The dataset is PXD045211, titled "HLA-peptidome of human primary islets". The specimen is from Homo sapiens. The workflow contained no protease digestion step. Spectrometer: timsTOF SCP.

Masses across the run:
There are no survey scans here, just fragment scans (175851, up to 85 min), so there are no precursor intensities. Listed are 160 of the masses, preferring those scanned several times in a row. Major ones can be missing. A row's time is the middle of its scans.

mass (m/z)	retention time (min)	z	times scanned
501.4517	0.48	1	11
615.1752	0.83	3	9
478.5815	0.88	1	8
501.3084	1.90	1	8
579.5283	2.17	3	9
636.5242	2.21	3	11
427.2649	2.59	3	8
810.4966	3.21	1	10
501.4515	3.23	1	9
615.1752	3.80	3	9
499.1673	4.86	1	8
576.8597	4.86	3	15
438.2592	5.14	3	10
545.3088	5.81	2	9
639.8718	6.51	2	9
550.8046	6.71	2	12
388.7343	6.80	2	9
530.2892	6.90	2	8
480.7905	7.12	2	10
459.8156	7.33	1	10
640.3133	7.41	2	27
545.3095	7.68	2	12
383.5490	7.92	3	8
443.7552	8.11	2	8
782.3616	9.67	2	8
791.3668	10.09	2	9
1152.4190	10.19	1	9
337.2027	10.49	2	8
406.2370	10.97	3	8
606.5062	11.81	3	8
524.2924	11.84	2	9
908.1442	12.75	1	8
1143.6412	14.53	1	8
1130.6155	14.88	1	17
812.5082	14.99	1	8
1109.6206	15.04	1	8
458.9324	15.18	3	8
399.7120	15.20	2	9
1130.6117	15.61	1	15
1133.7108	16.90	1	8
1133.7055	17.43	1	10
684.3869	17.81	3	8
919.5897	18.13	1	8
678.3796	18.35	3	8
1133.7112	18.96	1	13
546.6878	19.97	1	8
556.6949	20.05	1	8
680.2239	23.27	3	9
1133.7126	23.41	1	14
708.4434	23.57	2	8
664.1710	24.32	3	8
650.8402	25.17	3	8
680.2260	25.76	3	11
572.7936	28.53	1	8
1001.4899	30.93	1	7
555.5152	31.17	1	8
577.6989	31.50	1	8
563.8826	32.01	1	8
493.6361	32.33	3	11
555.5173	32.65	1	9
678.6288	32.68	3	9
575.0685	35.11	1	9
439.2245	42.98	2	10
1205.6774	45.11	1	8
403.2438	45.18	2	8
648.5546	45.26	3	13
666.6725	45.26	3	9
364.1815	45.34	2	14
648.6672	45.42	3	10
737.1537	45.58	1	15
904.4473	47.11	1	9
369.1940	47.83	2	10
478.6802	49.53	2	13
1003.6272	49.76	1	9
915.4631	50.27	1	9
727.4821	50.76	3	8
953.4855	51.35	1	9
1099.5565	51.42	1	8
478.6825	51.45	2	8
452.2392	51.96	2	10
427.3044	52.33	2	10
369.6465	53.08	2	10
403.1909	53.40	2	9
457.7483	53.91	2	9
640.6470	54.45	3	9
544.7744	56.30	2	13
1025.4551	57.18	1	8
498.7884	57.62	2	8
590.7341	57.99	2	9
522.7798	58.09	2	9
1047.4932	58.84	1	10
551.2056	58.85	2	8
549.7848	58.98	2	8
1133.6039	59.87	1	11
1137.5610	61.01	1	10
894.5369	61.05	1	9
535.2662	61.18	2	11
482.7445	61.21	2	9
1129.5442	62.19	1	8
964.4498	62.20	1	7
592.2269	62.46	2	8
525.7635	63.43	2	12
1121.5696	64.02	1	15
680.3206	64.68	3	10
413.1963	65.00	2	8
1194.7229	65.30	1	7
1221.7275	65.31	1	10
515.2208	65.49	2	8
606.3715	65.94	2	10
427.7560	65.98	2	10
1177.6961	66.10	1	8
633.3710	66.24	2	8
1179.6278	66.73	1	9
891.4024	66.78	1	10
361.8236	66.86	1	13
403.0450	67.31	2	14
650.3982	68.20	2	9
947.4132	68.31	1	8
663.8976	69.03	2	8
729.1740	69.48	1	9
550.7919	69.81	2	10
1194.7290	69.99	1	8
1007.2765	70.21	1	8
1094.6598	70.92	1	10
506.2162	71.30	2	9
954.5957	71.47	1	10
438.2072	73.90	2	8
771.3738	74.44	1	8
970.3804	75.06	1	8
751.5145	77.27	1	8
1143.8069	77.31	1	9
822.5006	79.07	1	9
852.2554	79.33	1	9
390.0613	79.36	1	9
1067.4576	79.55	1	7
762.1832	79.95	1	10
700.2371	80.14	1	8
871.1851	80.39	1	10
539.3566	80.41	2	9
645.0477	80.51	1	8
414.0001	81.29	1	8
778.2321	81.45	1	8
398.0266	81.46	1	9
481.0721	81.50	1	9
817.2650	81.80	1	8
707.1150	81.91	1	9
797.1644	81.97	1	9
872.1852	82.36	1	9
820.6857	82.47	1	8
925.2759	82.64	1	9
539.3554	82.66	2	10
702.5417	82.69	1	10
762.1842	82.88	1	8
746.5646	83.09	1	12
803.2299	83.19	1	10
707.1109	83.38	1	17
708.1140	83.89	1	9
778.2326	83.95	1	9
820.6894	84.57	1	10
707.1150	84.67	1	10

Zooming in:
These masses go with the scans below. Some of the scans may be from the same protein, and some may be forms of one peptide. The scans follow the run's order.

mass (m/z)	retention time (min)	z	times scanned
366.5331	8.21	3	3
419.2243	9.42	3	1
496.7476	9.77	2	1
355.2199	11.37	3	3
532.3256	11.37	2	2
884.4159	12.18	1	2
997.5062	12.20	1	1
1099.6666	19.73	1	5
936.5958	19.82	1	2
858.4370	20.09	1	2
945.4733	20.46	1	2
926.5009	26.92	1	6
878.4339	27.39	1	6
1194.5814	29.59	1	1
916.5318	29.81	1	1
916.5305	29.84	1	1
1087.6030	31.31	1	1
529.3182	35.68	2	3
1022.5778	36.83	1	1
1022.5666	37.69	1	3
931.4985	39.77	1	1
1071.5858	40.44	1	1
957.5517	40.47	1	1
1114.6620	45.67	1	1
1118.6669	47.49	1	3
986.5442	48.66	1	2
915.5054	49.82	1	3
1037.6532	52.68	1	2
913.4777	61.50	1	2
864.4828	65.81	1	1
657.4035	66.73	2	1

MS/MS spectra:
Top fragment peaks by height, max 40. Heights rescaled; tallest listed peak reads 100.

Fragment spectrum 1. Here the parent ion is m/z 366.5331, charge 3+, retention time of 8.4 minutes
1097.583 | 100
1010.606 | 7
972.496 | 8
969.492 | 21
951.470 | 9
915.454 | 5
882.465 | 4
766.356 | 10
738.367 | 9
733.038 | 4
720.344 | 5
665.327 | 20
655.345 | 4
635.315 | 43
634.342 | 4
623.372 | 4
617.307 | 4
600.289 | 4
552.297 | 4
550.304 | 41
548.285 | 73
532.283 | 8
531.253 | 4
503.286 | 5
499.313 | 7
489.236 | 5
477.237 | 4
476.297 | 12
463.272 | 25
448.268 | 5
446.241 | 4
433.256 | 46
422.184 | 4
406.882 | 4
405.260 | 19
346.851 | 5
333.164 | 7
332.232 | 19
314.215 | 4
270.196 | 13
Fragment ions: 1097.583 -> parent, 548.285 -> b4, 433.256 -> b3, 635.315 -> b5, 550.304 -> y5, 463.272 -> y4, 665.327 -> y6, 405.260 -> a3, 332.232 -> y3, 270.196 -> b2, 766.356 -> b6, 951.470 -> b8, 738.367 -> a6, 532.283 -> y5-18, 333.164 -> y6^2, 314.215 -> y3-18, 617.307 -> b5-18, 531.253 -> b4-17, 446.241 -> y4-17
Peptide: RLYDSMKGK
Estimated confidence: firm, 99%

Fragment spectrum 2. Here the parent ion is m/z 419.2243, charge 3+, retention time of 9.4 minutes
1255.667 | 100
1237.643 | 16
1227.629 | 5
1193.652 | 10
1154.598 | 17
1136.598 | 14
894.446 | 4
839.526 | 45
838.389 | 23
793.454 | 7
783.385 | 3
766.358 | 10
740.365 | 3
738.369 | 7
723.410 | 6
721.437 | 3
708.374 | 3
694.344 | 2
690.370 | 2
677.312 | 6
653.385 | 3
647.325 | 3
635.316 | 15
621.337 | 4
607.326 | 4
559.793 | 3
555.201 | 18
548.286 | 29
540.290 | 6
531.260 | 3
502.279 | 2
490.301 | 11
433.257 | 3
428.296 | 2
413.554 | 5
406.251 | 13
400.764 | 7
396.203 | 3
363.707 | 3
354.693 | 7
Relative to scan 1, the neutral mass is about 158.07 Da heavier. Recurring here: that scan's b3, b4, b5 and b6. Shifted by that mass: that scan's y3 to 490.301 (y5 here), y4 to 621.337 (y6 here), y5 to 708.374 (y7 here).
Fragment ions: 1255.667 -> parent, 548.286 -> b4, 635.316 -> b5, 1136.598 -> b10, 490.301 -> y5, 766.358 -> b6, 354.693 -> y7^2, 738.369 -> a6, 540.290 -> b9^2, 607.326 -> a5, 621.337 -> y6, 894.446 -> b7, 433.257 -> b3, 559.793 -> b10-18^2, 531.260 -> b4-17, 708.374 -> y7, 690.370 -> y7-18
Peptide: RLYDSMKGKGT
Estimated confidence: firm, 99%

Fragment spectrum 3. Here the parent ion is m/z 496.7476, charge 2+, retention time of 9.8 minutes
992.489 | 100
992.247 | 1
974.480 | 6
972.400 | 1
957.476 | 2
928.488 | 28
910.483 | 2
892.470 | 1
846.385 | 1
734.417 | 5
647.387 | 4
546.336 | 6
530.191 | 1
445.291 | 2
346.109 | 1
Fragment ions: 992.489 -> parent, 546.336 -> y5, 734.417 -> y7, 647.387 -> y6, 445.291 -> y4, 530.191 -> b5-18, 846.385 -> b8, 346.109 -> b3
Peptide: [Gln->pyro-Glu]-QM[Oxidation]STTARAK
Estimated confidence: good, 90%

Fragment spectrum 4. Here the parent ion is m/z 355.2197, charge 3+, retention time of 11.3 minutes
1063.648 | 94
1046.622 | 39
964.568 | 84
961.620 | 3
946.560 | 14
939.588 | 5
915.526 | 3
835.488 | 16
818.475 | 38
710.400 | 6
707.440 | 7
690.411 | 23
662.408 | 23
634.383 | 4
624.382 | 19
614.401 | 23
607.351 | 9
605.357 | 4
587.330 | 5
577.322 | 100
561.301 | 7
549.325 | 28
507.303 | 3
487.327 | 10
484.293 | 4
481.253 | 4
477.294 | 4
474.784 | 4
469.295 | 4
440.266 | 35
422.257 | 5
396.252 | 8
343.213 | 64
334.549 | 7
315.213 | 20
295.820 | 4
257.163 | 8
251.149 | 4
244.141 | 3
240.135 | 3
Fragment ions: 577.322 -> b5, 1063.648 -> parent, 343.213 -> b3, 818.475 -> b7, 440.266 -> b4, 549.325 -> a5, 662.408 -> a6, 690.411 -> b6, 315.213 -> a3, 624.382 -> y5, 946.560 -> b8, 487.327 -> y4, 607.351 -> y5-17, 257.163 -> int QK, 422.257 -> b4-18, 251.149 -> int HL, 507.303 -> int HLQK, 244.141 -> b2
Peptide: RSVPHLQKV
Estimated confidence: firm, 99%

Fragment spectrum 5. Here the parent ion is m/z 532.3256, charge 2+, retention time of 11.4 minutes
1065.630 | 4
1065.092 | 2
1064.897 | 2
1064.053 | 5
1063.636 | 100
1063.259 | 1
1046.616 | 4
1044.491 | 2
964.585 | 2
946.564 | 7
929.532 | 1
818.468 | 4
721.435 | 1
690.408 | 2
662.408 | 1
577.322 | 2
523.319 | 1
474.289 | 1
Same neutral mass as scan 4, at another charge and at about the same time. Shared peaks include that scan's b5, b6, b7 and b8.
Fragment ions: 1063.636 -> parent, 946.564 -> b8, 818.468 -> b7, 690.408 -> b6, 577.322 -> b5, 721.435 -> y6, 662.408 -> a6, 929.532 -> b8-17, 523.319 -> parent-18^2
Peptide: RSVPHLQKV
Estimated confidence: good, 90%

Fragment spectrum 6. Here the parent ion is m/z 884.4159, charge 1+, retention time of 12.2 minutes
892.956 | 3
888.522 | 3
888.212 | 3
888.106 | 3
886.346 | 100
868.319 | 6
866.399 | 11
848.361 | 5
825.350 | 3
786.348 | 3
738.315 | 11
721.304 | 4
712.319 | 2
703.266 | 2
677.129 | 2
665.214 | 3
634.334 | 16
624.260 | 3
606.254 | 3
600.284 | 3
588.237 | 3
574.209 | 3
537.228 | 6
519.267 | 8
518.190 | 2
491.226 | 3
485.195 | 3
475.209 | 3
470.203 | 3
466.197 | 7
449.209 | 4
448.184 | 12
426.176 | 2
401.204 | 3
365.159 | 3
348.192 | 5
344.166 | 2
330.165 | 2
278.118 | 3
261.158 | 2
Fragment ions: 634.334 -> y6, 448.184 -> b4-18, 738.315 -> b7, 866.399 -> parent-18, 466.197 -> b4, 537.228 -> b5, 348.192 -> y3, 721.304 -> b7-17, 401.204 -> y4-18, 624.260 -> b6, 606.254 -> b6-18, 365.159 -> b3, 261.158 -> y2
Peptide: SYNTASNK
Estimated confidence: firm, 99%

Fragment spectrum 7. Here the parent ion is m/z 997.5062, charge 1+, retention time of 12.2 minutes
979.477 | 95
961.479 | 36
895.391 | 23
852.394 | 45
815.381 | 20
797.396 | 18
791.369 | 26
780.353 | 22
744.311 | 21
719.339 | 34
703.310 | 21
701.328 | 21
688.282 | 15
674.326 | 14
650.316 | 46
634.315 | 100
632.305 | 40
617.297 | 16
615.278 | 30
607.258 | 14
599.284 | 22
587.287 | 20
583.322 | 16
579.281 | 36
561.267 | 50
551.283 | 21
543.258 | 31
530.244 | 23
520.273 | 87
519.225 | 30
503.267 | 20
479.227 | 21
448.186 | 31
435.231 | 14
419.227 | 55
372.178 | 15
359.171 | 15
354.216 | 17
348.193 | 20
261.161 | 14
Compared with scan 6, this peptide measures about 113.09 Da heavier. Shared peaks include that scan's y2 and y3. Shifted by that mass: scan 6's b4 to 579.281 (b5 here), b5 to 650.316 (b6 here).
Fragment ions: 634.315 -> y6, 979.477 -> parent-18, 520.273 -> y5, 419.227 -> y4, 561.267 -> b5-18, 650.316 -> b6, 632.305 -> b6-18, 579.281 -> b5, 719.339 -> b7-18, 780.353 -> y7-17, 551.283 -> a5, 348.193 -> y3, 503.267 -> y5-17, 797.396 -> y7, 617.297 -> y6-17, 261.161 -> y2
Peptide: LSYNTASNK
Estimated confidence: firm, 99%

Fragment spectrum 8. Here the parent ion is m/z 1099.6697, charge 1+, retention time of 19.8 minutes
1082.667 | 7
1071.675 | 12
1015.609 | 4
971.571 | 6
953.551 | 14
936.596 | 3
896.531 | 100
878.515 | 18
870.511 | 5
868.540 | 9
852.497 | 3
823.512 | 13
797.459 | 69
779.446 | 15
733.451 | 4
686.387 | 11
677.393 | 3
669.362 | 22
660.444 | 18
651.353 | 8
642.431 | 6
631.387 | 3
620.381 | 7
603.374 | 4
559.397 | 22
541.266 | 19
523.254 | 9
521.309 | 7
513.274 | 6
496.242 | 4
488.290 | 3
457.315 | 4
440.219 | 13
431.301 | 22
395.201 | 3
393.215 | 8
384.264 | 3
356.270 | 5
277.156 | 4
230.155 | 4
Fragment ions: 896.531 -> b7, 797.459 -> b6, 559.397 -> y5, 431.301 -> y4, 669.362 -> b5, 541.266 -> b4, 878.515 -> b7-18, 660.444 -> y6, 779.446 -> b6-18, 953.551 -> b8, 440.219 -> b3, 823.512 -> y7, 868.540 -> a7, 523.254 -> b4-18, 651.353 -> b5-18, 393.215 -> int YTK, 521.309 -> int YTKK, 642.431 -> y6-18, 513.274 -> a4, 356.270 -> int KKV, 457.315 -> int TKKV, 230.155 -> int TK, 277.156 -> b2, 936.596 -> y8
Peptide: YLYTKKVGK
Estimated confidence: firm, 99%

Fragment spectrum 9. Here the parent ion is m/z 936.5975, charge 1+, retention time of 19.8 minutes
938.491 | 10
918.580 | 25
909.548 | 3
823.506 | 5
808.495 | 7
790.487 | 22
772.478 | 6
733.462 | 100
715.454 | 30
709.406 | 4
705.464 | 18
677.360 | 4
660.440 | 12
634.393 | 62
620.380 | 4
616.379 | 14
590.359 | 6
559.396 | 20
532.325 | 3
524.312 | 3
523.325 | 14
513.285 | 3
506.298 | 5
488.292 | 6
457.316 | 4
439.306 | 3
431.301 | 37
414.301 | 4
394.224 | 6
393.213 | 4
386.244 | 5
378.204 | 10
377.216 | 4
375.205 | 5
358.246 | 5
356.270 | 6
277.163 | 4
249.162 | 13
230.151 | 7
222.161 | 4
Against scan 8, this peptide measures about 163.07 Da lighter. Shared peaks include that scan's y4, y5, y6 and y7. Shifted by that mass: that scan's b4 to 378.204 (b3 here), b5 to 506.298 (b4 here), b6 to 634.393 (b5 here), b7 to 733.462 (b6 here), b8 to 790.487 (b7 here).
Fragment ions: 733.462 -> b6, 634.393 -> b5, 431.301 -> y4, 715.454 -> b6-18, 918.580 -> parent-18, 790.487 -> b7, 559.396 -> y5, 705.464 -> a6, 616.379 -> b5-18, 249.162 -> a2, 660.440 -> y6, 378.204 -> b3, 230.151 -> int TK, 772.478 -> b7-18, 356.270 -> int KKV, 488.292 -> b4-18, 506.298 -> b4, 823.506 -> y7, 375.205 -> int YTK-18, 358.246 -> int TKK, 457.316 -> int TKKV, 393.213 -> int YTK
Peptide: LYTKKVGK
Estimated confidence: firm, 99%

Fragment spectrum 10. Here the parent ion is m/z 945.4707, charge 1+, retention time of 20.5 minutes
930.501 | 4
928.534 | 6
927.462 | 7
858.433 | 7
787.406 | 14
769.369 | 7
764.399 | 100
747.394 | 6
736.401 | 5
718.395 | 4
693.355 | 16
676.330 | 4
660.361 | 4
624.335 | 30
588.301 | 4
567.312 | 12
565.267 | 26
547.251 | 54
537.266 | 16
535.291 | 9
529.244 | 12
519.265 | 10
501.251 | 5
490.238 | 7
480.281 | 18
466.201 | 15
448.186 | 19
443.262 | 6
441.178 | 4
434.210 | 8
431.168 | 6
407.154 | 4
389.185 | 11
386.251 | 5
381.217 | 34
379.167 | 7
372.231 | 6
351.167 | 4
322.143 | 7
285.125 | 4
Fragment ions: 764.399 -> b8, 547.251 -> b6-18, 381.217 -> y3, 624.335 -> y6, 565.267 -> b6, 448.186 -> b5-18, 480.281 -> y4, 693.355 -> b7, 537.266 -> a6, 466.201 -> b5, 787.406 -> y7, 567.312 -> y5, 858.433 -> y8, 322.143 -> b3, 379.167 -> b4, 927.462 -> parent-18, 769.369 -> y7-18, 372.231 -> int GSVK, 747.394 -> b8-17, 736.401 -> a8, 351.167 -> a4, 676.330 -> b7-17
Peptide: SAYGSVKAY
Estimated confidence: firm, 99%

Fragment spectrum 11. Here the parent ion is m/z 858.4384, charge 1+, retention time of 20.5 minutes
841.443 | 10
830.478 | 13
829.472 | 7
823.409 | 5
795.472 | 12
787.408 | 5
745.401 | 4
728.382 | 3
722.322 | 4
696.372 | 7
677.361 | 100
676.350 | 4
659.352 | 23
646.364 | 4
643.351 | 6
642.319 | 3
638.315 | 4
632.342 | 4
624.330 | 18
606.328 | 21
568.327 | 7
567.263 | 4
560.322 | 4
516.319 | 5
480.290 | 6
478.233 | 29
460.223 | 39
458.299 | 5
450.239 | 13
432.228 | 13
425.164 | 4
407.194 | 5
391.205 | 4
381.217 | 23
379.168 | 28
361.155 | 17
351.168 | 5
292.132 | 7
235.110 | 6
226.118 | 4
Relative to scan 10, the neutral mass is about 87.03 Da lighter. Recurring here: that scan's y3, y4, y6 and y7. Shifted by that mass: scan 10's b3 to 235.110 (b2 here), b4 to 292.132 (b3 here), b5 to 379.168 (b4 here), b6 to 478.233 (b5 here), b7 to 606.328 (b6 here).
Fragment ions: 677.361 -> b7, 460.223 -> b5-18, 478.233 -> b5, 379.168 -> b4, 381.217 -> y3, 659.352 -> b7-18, 606.328 -> b6, 624.330 -> y6, 361.155 -> b4-18, 450.239 -> a5, 292.132 -> b3, 480.290 -> y4, 235.110 -> b2, 787.408 -> y7, 407.194 -> int YGSV, 351.168 -> a4
Peptide: AYGSVKAY
Estimated confidence: firm, 99%

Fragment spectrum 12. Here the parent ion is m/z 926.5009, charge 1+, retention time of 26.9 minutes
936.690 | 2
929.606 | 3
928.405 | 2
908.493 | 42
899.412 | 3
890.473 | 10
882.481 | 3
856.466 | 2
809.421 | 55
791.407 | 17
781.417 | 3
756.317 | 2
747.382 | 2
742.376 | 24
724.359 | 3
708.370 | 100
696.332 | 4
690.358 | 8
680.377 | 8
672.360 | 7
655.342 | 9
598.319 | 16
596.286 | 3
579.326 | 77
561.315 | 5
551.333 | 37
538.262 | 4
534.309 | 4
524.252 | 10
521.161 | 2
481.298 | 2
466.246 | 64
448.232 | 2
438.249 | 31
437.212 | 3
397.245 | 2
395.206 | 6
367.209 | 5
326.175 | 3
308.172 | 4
Fragment ions: 708.370 -> b7, 579.326 -> b6, 466.246 -> b5, 809.421 -> b8, 908.493 -> parent-18, 551.333 -> a6, 438.249 -> a5, 742.376 -> y7, 791.407 -> b8-18, 598.319 -> y5, 655.342 -> y6, 680.377 -> a7, 690.358 -> b7-18, 395.206 -> int LSGH, 561.315 -> b6-18, 308.172 -> int GHL, 437.212 -> int GHLE, 724.359 -> y7-18, 781.417 -> a8, 448.232 -> b5-18
Peptide: ALSGHLETV
Estimated confidence: firm, 99%

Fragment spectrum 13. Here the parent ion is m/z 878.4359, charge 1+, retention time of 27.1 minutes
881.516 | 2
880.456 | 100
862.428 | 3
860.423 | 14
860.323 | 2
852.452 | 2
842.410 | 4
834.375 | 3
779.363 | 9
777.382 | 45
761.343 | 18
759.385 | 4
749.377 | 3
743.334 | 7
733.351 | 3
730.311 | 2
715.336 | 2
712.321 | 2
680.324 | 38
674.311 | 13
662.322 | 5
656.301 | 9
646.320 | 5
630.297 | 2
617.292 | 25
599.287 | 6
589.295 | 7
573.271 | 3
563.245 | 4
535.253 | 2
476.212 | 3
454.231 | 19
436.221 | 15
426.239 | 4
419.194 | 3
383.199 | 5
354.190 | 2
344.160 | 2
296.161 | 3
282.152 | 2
Fragment ions: 777.382 -> y8, 680.324 -> y7, 617.292 -> b6, 454.231 -> b5, 761.343 -> b8, 436.221 -> b5-18, 860.423 -> parent-18, 674.311 -> b7, 656.301 -> b7-18, 743.334 -> b8-18, 589.295 -> a6, 599.287 -> b6-18, 662.322 -> y7-18, 383.199 -> b4, 646.320 -> a7, 563.245 -> int PSAYGS, 426.239 -> a5, 759.385 -> y8-18, 733.351 -> a8, 573.271 -> int PPSAYG, 296.161 -> b3, 476.212 -> int PSAYG, 419.194 -> int PSAY
Peptide: TPPSAYGSV
Estimated confidence: firm, 99%

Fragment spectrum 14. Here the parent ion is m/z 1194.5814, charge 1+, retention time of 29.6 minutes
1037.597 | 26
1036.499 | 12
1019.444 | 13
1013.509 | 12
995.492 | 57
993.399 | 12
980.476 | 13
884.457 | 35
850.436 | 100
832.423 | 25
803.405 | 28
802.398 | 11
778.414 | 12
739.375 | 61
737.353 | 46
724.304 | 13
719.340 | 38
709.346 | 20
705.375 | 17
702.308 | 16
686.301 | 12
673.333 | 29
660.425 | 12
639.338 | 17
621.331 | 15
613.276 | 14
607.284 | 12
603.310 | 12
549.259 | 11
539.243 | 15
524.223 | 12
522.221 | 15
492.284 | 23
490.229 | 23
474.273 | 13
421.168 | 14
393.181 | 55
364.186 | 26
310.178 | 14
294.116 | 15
Fragment ions: 850.436 -> b7, 995.492 -> b8-18, 393.181 -> b3, 737.353 -> b6, 719.340 -> b6-18, 364.186 -> int SLY, 832.423 -> b7-18, 492.284 -> int KSLY, 709.346 -> a6, 522.221 -> b4, 421.168 -> int QYE, 1013.509 -> b8, 802.398 -> y6
Peptide: TQYEKSLYY
Estimated confidence: firm, 99%

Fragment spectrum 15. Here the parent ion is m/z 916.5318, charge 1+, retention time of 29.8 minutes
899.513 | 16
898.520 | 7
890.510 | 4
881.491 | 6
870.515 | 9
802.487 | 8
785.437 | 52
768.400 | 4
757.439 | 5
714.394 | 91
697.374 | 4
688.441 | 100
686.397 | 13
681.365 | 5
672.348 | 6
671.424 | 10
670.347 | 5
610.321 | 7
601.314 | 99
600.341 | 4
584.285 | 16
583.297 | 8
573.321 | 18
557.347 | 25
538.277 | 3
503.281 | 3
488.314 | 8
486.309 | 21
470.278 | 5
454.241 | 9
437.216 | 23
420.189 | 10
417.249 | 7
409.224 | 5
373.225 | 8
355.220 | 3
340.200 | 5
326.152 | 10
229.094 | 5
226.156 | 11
Fragment ions: 688.441 -> y6, 601.314 -> b5, 714.394 -> b6, 785.437 -> b7, 557.347 -> int PKFLA, 437.216 -> b4-17, 486.309 -> int PKFL, 573.321 -> a5, 584.285 -> b5-17, 899.513 -> parent-17, 686.397 -> a6, 226.156 -> int PK, 326.152 -> b3, 671.424 -> y6-17, 454.241 -> b4, 583.297 -> b5-18, 373.225 -> int PKF, 802.487 -> y7, 898.520 -> parent-18, 340.200 -> int NPK, 757.439 -> a7, 229.094 -> b2, 697.374 -> b6-17, 768.400 -> b7-17
Peptide: NNPKFLAI
Estimated confidence: firm, 99%

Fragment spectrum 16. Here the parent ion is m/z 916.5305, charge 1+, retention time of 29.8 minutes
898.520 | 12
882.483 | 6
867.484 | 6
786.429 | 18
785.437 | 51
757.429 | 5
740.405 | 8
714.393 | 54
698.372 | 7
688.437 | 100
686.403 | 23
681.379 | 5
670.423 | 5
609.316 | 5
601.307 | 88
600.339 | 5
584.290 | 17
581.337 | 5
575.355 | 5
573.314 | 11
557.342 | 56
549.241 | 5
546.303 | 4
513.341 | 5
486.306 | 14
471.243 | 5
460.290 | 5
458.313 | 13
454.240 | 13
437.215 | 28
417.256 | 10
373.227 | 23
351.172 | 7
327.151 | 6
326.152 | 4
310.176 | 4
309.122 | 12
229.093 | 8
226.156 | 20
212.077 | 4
The same precursor as scan 15 and at about the same time. Shared peaks include scan 15's b2, b3, b4, b5, b6, b7 and y6.
Fragment ions: 688.437 -> y6, 601.307 -> b5, 557.342 -> int PKFLA, 714.393 -> b6, 785.437 -> b7, 437.215 -> b4-17, 373.227 -> int PKF, 686.403 -> a6, 226.156 -> int PK, 786.429 -> b7 M+1, 584.290 -> b5-17, 486.306 -> int PKFL, 454.240 -> b4, 898.520 -> parent-18, 573.314 -> a5, 229.093 -> b2, 757.429 -> a7, 460.290 -> int KFLA, 326.152 -> b3
Peptide: NNPKFLAI
Estimated confidence: firm, 99%

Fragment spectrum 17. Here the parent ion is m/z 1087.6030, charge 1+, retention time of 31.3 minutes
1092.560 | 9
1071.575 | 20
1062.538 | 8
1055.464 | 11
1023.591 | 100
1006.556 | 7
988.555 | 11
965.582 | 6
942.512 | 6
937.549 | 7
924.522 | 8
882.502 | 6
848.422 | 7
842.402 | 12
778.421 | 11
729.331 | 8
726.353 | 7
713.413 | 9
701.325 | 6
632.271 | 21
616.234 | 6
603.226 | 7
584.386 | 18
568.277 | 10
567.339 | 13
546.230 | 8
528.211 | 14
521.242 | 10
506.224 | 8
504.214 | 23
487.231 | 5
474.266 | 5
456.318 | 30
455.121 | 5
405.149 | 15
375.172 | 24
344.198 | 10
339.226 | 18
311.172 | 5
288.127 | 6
Fragment ions: 1023.591 -> parent-64, 456.318 -> y4, 375.172 -> b3, 504.214 -> b4, 632.271 -> b5, 584.386 -> y5, 405.149 -> int M[Oxidation]EQ, 567.339 -> y5-17, 842.402 -> b7, 778.421 -> b7-64, 568.277 -> b5-64, 713.413 -> y6, 729.331 -> b6, 701.325 -> a6, 311.172 -> b3-64
Peptide: NLM[Oxidation]EQPIKV
Estimated confidence: firm, 99%

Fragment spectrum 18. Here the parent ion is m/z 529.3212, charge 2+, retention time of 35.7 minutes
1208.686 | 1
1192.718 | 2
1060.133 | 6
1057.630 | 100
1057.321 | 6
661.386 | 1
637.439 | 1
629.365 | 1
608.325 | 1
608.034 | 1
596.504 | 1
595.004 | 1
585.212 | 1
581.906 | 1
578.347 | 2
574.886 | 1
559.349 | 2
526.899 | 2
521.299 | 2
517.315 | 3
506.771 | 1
Fragment ions: none
Peptide: no reliable match

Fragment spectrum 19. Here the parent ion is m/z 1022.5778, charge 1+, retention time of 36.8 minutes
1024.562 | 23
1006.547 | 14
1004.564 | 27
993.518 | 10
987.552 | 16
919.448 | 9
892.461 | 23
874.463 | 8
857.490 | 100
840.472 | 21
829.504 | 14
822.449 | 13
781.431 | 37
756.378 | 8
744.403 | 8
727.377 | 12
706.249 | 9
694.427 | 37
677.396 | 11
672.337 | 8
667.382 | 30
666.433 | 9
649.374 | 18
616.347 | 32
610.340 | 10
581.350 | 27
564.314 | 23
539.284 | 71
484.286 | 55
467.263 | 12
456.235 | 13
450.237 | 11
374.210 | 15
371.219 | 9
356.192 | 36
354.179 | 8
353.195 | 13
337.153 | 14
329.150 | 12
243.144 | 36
Fragment ions: 857.490 -> b7, 539.284 -> y4, 484.286 -> b4, 781.431 -> y6, 694.427 -> b6, 243.144 -> int NK, 356.192 -> b3, 667.382 -> y5, 1004.564 -> parent-18, 581.350 -> b5, 564.314 -> b5-17, 892.461 -> y7-17, 840.472 -> b7-17, 374.210 -> int PLY, 829.504 -> a7, 329.150 -> y2, 467.263 -> b4-17, 677.396 -> b6-17, 666.433 -> a6
Peptide: IQNKPLYF
Estimated confidence: firm, 99%

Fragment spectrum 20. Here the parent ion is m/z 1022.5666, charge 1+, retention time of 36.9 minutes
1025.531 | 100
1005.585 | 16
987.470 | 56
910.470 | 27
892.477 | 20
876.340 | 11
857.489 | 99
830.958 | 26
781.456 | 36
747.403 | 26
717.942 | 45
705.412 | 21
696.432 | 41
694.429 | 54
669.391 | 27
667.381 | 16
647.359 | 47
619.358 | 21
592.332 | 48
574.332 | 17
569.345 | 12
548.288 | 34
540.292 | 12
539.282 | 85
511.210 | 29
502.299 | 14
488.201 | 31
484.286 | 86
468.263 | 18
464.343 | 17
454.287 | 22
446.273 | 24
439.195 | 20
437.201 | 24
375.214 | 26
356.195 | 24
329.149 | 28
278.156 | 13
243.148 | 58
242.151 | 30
Same precursor as scan 19 and at about the same time. The peaks in common include that scan's b3, b4, b6, b7, y2, y4 and y5.
Fragment ions: 857.489 -> b7, 484.286 -> b4, 539.282 -> y4, 694.429 -> b6, 242.151 -> b2, 329.149 -> y2, 356.195 -> b3, 892.477 -> y7-17, 468.263 -> int QNKP, 667.381 -> y5, 502.299 -> int KPLY, 540.292 -> y4 M+1
Peptide: IQNKPLYF
Estimated confidence: firm, 99%

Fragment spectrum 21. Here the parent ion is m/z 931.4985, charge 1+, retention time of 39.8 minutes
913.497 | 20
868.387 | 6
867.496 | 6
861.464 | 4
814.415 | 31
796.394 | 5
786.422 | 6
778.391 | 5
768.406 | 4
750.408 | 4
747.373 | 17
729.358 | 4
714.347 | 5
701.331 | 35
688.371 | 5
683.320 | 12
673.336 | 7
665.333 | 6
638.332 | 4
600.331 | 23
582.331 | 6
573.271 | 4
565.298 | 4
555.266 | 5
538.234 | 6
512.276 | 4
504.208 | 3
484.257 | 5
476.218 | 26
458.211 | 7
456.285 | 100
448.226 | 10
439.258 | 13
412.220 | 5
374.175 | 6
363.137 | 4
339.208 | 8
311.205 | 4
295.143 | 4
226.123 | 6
Fragment ions: 456.285 -> y4, 701.331 -> b7, 814.415 -> b8, 476.218 -> b5, 600.331 -> y6, 747.373 -> y7, 439.258 -> y4-17, 683.320 -> b7-18, 448.226 -> a5, 339.208 -> int PQL, 673.336 -> a7, 458.211 -> b5-18, 582.331 -> y6-18, 867.496 -> parent-64, 786.422 -> a8, 226.123 -> int PQ, 412.220 -> b5-64, 555.266 -> b6-18, 573.271 -> b6, 729.358 -> y7-18, 750.408 -> b8-64
Peptide: ALM[Oxidation]GSPQLV
Estimated confidence: firm, 99%

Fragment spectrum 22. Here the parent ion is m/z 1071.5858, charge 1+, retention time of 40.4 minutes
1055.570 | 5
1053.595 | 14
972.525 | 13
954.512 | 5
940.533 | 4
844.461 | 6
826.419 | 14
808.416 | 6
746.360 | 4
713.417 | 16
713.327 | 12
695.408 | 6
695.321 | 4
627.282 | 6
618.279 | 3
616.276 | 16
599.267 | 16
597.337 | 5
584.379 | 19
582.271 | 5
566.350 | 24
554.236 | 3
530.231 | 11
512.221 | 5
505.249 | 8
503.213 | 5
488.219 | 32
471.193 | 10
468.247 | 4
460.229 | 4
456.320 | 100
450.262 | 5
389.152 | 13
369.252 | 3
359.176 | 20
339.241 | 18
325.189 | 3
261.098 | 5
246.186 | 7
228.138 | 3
Compared with scan 17, this peptide measures about 16.02 Da lighter. The peaks in common include scan 17's y4, y5 and y6. Shifted by that mass: that scan's b6 to 713.327.
Fragment ions: 456.320 -> y4, 488.219 -> b4, 359.176 -> b3, 584.379 -> y5, 339.241 -> int PIK, 616.276 -> b5, 713.417 -> y6, 826.419 -> b7, 1053.595 -> parent-18, 389.152 -> int MEQ, 713.327 -> b6, 471.193 -> b4-17, 246.186 -> y2, 844.461 -> y7, 695.408 -> y6-18, 808.416 -> b7-18, 954.512 -> b8, 940.533 -> y8-17, 695.321 -> b6-18, 468.247 -> int EQPI, 460.229 -> a4, 228.138 -> b2
Peptide: NLMEQPIKV
Estimated confidence: firm, 99%

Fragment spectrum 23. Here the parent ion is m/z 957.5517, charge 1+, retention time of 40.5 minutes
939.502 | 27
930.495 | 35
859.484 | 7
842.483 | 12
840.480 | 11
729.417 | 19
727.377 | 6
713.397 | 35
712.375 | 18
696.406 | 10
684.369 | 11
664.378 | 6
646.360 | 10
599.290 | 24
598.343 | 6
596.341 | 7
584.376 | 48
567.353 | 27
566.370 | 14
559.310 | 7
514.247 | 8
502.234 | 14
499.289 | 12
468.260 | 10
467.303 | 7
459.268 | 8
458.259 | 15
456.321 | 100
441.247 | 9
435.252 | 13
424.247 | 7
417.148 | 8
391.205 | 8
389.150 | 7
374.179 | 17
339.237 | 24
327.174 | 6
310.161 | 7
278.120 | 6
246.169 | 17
Compared with scan 22, this peptide measures about 114.03 Da lighter. The peaks in common include that scan's y4 and y5. Shifted by that mass: scan 22's b4 to 374.179 (b3 here), b5 to 502.234 (b4 here), b6 to 599.290 (b5 here), b7 to 712.375 (b6 here), b8 to 840.480 (b7 here).
Fragment ions: 456.321 -> y4, 584.376 -> y5, 567.353 -> y5-17, 599.290 -> b5, 339.237 -> int PIK, 712.375 -> b6, 374.179 -> b3, 502.234 -> b4, 840.480 -> b7, 696.406 -> y6-17, 467.303 -> int QPIK, 389.150 -> int MEQ
Peptide: LMEQPIKV
Estimated confidence: firm, 99%
Probably mixed in: VQGITPQTI/1 at m/z 956.55, with 458.259 -> y4, 499.289 -> b5, 559.310 -> y5, 596.341 -> b6, 729.417 -> y7

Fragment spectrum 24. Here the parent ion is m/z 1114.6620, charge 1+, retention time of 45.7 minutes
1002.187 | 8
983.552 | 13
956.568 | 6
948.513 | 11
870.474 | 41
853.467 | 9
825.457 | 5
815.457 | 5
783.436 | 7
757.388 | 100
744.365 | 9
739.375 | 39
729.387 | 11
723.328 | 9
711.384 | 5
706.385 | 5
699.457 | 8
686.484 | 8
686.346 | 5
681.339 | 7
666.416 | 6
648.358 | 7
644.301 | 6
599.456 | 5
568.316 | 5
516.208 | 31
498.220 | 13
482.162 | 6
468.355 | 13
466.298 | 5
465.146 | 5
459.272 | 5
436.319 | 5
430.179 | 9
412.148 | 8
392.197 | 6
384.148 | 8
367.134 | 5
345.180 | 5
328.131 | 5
Fragment ions: 757.388 -> b7, 870.474 -> b8, 739.375 -> b7-18, 516.208 -> b5, 983.552 -> b9, 468.355 -> int KLII, 729.387 -> a7, 686.484 -> y6, 644.301 -> b6, 599.456 -> y5, 345.180 -> int ESK
Peptide: GNQESKLIIL
Estimated confidence: good, 95%

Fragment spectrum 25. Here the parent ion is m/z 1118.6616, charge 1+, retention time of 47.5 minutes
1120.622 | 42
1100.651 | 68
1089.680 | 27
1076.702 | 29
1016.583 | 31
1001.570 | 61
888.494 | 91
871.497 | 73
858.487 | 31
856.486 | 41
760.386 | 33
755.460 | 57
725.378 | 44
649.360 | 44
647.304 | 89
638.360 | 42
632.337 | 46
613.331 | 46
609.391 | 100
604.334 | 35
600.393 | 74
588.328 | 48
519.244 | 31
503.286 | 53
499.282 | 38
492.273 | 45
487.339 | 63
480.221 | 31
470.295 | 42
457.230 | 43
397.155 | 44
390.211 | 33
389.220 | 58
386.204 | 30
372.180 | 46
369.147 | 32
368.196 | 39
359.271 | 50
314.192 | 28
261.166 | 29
Fragment ions: 888.494 -> b7, 871.497 -> b7-17, 1100.651 -> parent-18, 487.339 -> y4, 1001.570 -> b8, 503.286 -> b4, 359.271 -> y3, 372.180 -> int IEE, 632.337 -> b5, 470.295 -> y4-17, 368.196 -> int EQK-18, 604.334 -> a5, 760.386 -> b6, 858.487 -> y7, 386.204 -> int EQK, 261.166 -> b2
Peptide: FLIEEQKIV
Estimated confidence: firm, 98%

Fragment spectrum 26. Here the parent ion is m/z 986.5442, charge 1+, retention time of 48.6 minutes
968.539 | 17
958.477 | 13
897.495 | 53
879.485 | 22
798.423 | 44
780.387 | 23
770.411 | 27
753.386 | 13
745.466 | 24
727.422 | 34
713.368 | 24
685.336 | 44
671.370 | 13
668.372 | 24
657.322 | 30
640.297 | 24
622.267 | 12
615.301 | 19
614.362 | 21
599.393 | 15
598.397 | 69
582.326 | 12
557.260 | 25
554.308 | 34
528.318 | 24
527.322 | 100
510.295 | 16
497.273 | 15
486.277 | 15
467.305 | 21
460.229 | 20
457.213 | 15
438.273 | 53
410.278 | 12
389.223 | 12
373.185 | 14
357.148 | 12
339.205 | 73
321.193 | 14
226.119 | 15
Fragment ions: 527.322 -> y5, 339.205 -> int PQL, 897.495 -> b9, 438.273 -> int PQLV, 798.423 -> b8, 685.336 -> b7, 557.260 -> b6, 528.318 -> y5 M+1, 780.387 -> b8-18, 879.485 -> b9-18, 614.362 -> y6, 460.229 -> b5, 968.539 -> parent-18, 510.295 -> y5-17, 373.185 -> b4, 671.370 -> y7
Peptide: ALMGSPQLVA
Estimated confidence: firm, 99%

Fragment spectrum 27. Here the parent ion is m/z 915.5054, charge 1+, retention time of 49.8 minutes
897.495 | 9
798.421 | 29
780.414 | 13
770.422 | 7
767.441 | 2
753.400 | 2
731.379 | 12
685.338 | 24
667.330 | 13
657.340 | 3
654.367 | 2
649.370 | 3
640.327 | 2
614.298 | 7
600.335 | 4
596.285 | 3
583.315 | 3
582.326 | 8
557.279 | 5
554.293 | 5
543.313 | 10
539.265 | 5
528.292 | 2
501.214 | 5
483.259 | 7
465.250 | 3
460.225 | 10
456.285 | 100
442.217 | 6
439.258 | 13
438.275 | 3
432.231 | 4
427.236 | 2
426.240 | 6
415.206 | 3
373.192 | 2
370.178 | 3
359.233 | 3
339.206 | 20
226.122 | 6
Compared with scan 21, this peptide measures about 15.99 Da lighter. The peaks in common include scan 21's y4 and y6. Shifted by that mass: that scan's b5 to 460.225, b6 to 557.279, b7 to 685.338, b8 to 798.421, y7 to 731.379.
Fragment ions: 456.285 -> y4, 798.421 -> b8, 685.338 -> b7, 339.206 -> int PQL, 439.258 -> y4-17, 667.330 -> b7-18, 780.414 -> b8-18, 731.379 -> y7, 460.225 -> b5, 543.313 -> y5, 897.495 -> parent-18, 582.326 -> y6-18, 770.422 -> a8, 226.122 -> int PQ, 426.240 -> int SPQL, 442.217 -> b5-18, 539.265 -> b6-18, 557.279 -> b6, 600.335 -> y6, 432.231 -> a5, 657.340 -> a7, 438.275 -> y4-18, 359.233 -> y3, 370.178 -> int GSPQ, 583.315 -> y6-17, 373.192 -> b4, 427.236 -> int SPQL M+1
Peptide: ALMGSPQLV
Estimated confidence: firm, 99%

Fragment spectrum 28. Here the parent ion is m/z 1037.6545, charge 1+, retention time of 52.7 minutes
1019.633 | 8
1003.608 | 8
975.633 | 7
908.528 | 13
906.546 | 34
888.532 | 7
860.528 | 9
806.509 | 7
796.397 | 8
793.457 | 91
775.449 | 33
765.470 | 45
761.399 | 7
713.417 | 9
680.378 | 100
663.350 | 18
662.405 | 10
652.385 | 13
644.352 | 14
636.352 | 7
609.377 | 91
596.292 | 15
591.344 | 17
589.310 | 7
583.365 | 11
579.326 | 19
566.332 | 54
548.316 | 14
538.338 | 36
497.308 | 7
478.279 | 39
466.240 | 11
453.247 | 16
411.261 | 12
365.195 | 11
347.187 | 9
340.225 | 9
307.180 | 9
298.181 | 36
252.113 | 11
Fragment ions: 680.378 -> b6, 793.457 -> b7, 609.377 -> y5, 566.332 -> b5, 765.470 -> a7, 478.279 -> int LHNL, 538.338 -> a5, 906.546 -> b8, 775.449 -> b7-18, 663.350 -> b6-17, 453.247 -> int TTLH, 548.316 -> b5-18, 652.385 -> a6, 411.261 -> b4-18, 466.240 -> int TLHN, 365.195 -> int LHN, 252.113 -> int HN, 1019.633 -> parent-18, 888.532 -> b8-18
Peptide: ITTLHNLLL
Estimated confidence: firm, 99%

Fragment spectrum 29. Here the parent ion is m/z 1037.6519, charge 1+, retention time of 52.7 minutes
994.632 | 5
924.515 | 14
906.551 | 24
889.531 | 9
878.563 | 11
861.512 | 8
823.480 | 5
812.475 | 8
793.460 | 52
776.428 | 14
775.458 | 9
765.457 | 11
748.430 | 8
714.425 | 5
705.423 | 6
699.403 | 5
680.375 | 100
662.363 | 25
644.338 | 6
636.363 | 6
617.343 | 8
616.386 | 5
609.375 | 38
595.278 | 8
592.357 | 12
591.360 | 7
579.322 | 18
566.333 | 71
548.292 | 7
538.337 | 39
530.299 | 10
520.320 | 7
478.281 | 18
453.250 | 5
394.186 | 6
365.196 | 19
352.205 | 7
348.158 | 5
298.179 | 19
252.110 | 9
The same precursor as scan 28 and at about the same time. Recurring here: that scan's b5, b6, b7, b8 and y5.
Fragment ions: 680.375 -> b6, 566.333 -> b5, 793.460 -> b7, 538.337 -> a5, 609.375 -> y5, 662.363 -> b6-18, 906.551 -> b8, 365.196 -> int LHN, 478.281 -> int LHNL, 776.428 -> b7-17, 765.457 -> a7, 252.110 -> int HN, 775.458 -> b7-18, 352.205 -> int TLH, 453.250 -> int TTLH
Peptide: ITTLHNLLL
Estimated confidence: firm, 99%

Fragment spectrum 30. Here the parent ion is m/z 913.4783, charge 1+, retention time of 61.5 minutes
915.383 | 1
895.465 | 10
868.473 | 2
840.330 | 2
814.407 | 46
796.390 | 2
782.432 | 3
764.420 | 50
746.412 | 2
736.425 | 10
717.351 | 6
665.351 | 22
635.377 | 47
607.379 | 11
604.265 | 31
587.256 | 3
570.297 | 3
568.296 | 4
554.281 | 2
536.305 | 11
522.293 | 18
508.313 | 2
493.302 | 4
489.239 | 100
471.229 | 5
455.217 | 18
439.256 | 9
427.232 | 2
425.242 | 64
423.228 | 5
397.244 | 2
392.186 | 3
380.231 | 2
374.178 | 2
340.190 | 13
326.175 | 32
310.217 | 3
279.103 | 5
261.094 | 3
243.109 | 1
Fragment ions: 489.239 -> y4, 425.242 -> b4, 764.420 -> b7, 635.377 -> b6, 814.407 -> y7, 326.175 -> int PLD, 604.265 -> y5, 665.351 -> int PLDPLE, 455.217 -> int DPLE, 522.293 -> b5, 340.190 -> int PLE, 607.379 -> a6, 536.305 -> int PLDPL, 895.465 -> parent-18, 736.425 -> a7, 439.256 -> int LDPL, 717.351 -> y6, 471.229 -> y4-18, 423.228 -> int PLDP, 279.103 -> y2, 392.186 -> y3, 261.094 -> y2-18, 310.217 -> b3, 796.390 -> y7-18, 374.178 -> y3-18, 397.244 -> a4, 746.412 -> b7-18
Peptide: VPLDPLEM
Estimated confidence: firm, 99%

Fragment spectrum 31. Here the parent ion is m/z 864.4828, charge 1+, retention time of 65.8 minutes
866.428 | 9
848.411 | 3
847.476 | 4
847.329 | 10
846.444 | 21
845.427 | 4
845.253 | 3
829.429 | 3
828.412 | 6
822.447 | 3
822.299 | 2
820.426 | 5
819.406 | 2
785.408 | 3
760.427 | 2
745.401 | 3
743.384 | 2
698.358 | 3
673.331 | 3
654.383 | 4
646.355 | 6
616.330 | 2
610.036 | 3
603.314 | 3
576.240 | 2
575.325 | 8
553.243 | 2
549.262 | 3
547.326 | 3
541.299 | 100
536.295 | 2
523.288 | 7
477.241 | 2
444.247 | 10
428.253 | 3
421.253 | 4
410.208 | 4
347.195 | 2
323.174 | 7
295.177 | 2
Fragment ions: 541.299 -> y6, 444.247 -> y5, 575.325 -> b6, 523.288 -> y6-18, 323.174 -> int PPGA, 646.355 -> b7, 421.253 -> b4, 410.208 -> int PPGAS, 654.383 -> y7, 847.476 -> parent-17, 547.326 -> a6, 347.195 -> y4
Peptide: [Gln->pyro-Glu]-QVLPPGASL
Estimated confidence: firm, 99%

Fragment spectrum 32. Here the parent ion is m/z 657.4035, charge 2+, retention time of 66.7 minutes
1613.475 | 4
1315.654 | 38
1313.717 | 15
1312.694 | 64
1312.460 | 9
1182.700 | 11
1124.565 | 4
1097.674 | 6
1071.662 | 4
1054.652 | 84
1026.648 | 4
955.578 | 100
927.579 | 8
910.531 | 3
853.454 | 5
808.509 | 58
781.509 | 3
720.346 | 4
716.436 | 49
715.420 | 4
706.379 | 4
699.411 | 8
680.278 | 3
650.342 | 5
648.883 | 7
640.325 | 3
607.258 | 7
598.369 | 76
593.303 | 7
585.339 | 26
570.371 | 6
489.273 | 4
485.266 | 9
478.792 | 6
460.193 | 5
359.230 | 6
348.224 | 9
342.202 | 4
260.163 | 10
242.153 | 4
Fragment ions: 955.578 -> b8, 1054.652 -> b9, 598.369 -> b5, 808.509 -> b7, 716.436 -> y6, 585.339 -> int PLFVQ, 1182.700 -> b10, 260.163 -> y2, 699.411 -> y6-17, 927.579 -> a8, 648.883 -> parent-17^2, 570.371 -> a5, 359.230 -> y3, 489.273 -> y4-17, 242.153 -> y2-18, 342.202 -> y3-17, 1026.648 -> a9
Peptide: RLNTIPLFVQL
Estimated confidence: firm, 99%

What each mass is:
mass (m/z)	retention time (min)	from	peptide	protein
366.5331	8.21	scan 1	RLYDSMKGK	ANXA2
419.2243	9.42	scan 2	RLYDSMKGKGT	ANXA2
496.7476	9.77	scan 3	[Gln->pyro-Glu]-QM[Oxidation]STTARAK	JUP
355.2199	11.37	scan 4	RSVPHLQKV	ANXA2 (or a close relative)
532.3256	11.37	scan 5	RSVPHLQKV	ANXA2 (or a close relative)
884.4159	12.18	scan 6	SYNTASNK	RPL34
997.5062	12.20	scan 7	LSYNTASNK	RPL34
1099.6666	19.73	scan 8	YLYTKKVGK	RPL34
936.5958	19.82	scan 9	LYTKKVGK	RPL34
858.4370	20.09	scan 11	AYGSVKAY	ANXA2 (or a close relative)
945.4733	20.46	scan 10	SAYGSVKAY	ANXA2 (or a close relative)
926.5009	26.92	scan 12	ALSGHLETV	ANXA2 (or a close relative)
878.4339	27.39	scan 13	TPPSAYGSV	ANXA2 (or a close relative)
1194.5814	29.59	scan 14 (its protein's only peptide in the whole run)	TQYEKSLYY	EIF3J (rests on one peptide)
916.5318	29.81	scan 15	NNPKFLAI	JUP
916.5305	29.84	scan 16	NNPKFLAI	JUP
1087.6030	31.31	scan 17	NLM[Oxidation]EQPIKV	JUP
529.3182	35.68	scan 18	unassigned	-
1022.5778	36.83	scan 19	IQNKPLYF	ANXA2 (or a close relative)
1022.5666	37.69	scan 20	IQNKPLYF	ANXA2 (or a close relative)
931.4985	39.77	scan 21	ALM[Oxidation]GSPQLV	JUP
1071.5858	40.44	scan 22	NLMEQPIKV	JUP
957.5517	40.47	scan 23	LMEQPIKV	JUP
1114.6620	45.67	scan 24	GNQESKLIIL	JUP (or a close relative)
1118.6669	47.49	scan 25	FLIEEQKIV	RPL34
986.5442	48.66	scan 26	ALMGSPQLVA	JUP
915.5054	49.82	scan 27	ALMGSPQLV	JUP
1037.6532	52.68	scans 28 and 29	ITTLHNLLL	JUP (or a close relative)
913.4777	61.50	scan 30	VPLDPLEM	JUP
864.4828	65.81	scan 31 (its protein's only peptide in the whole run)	[Gln->pyro-Glu]-QVLPPGASL	FGGY (rests on one peptide)
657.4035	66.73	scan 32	RLNTIPLFVQL	JUP

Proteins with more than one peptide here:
- Scans 1, 2, 4, 5, 10, 11, 12, 13, 19 and 20: 8 peptides of Annexin A2 (ANXA2, P07355). These scans cover residues 19-30, 90-98, 220-228, 263-270 and 273-283 of its 339 residues. 6 of the peptides could also come from a close relative.
- Scans 3, 15, 16, 17, 21, 22, 23, 24, 26, 27, 28, 29, 30 and 32: 10 peptides of Junction plakoglobin (JUP, P14923). These scans cover residues 5-13, 75-83, 178-187, 247-255, 280-287, 298-307, 582-592 and 709-716 of its 745 residues. 2 of the peptides could also come from a close relative.
- Scans 6, 7, 8, 9 and 25: 5 peptides of Large ribosomal subunit protein eL34 (RPL34, P49207). These scans cover residues 11-19, 32-40 and 95-103 of its 117 residues.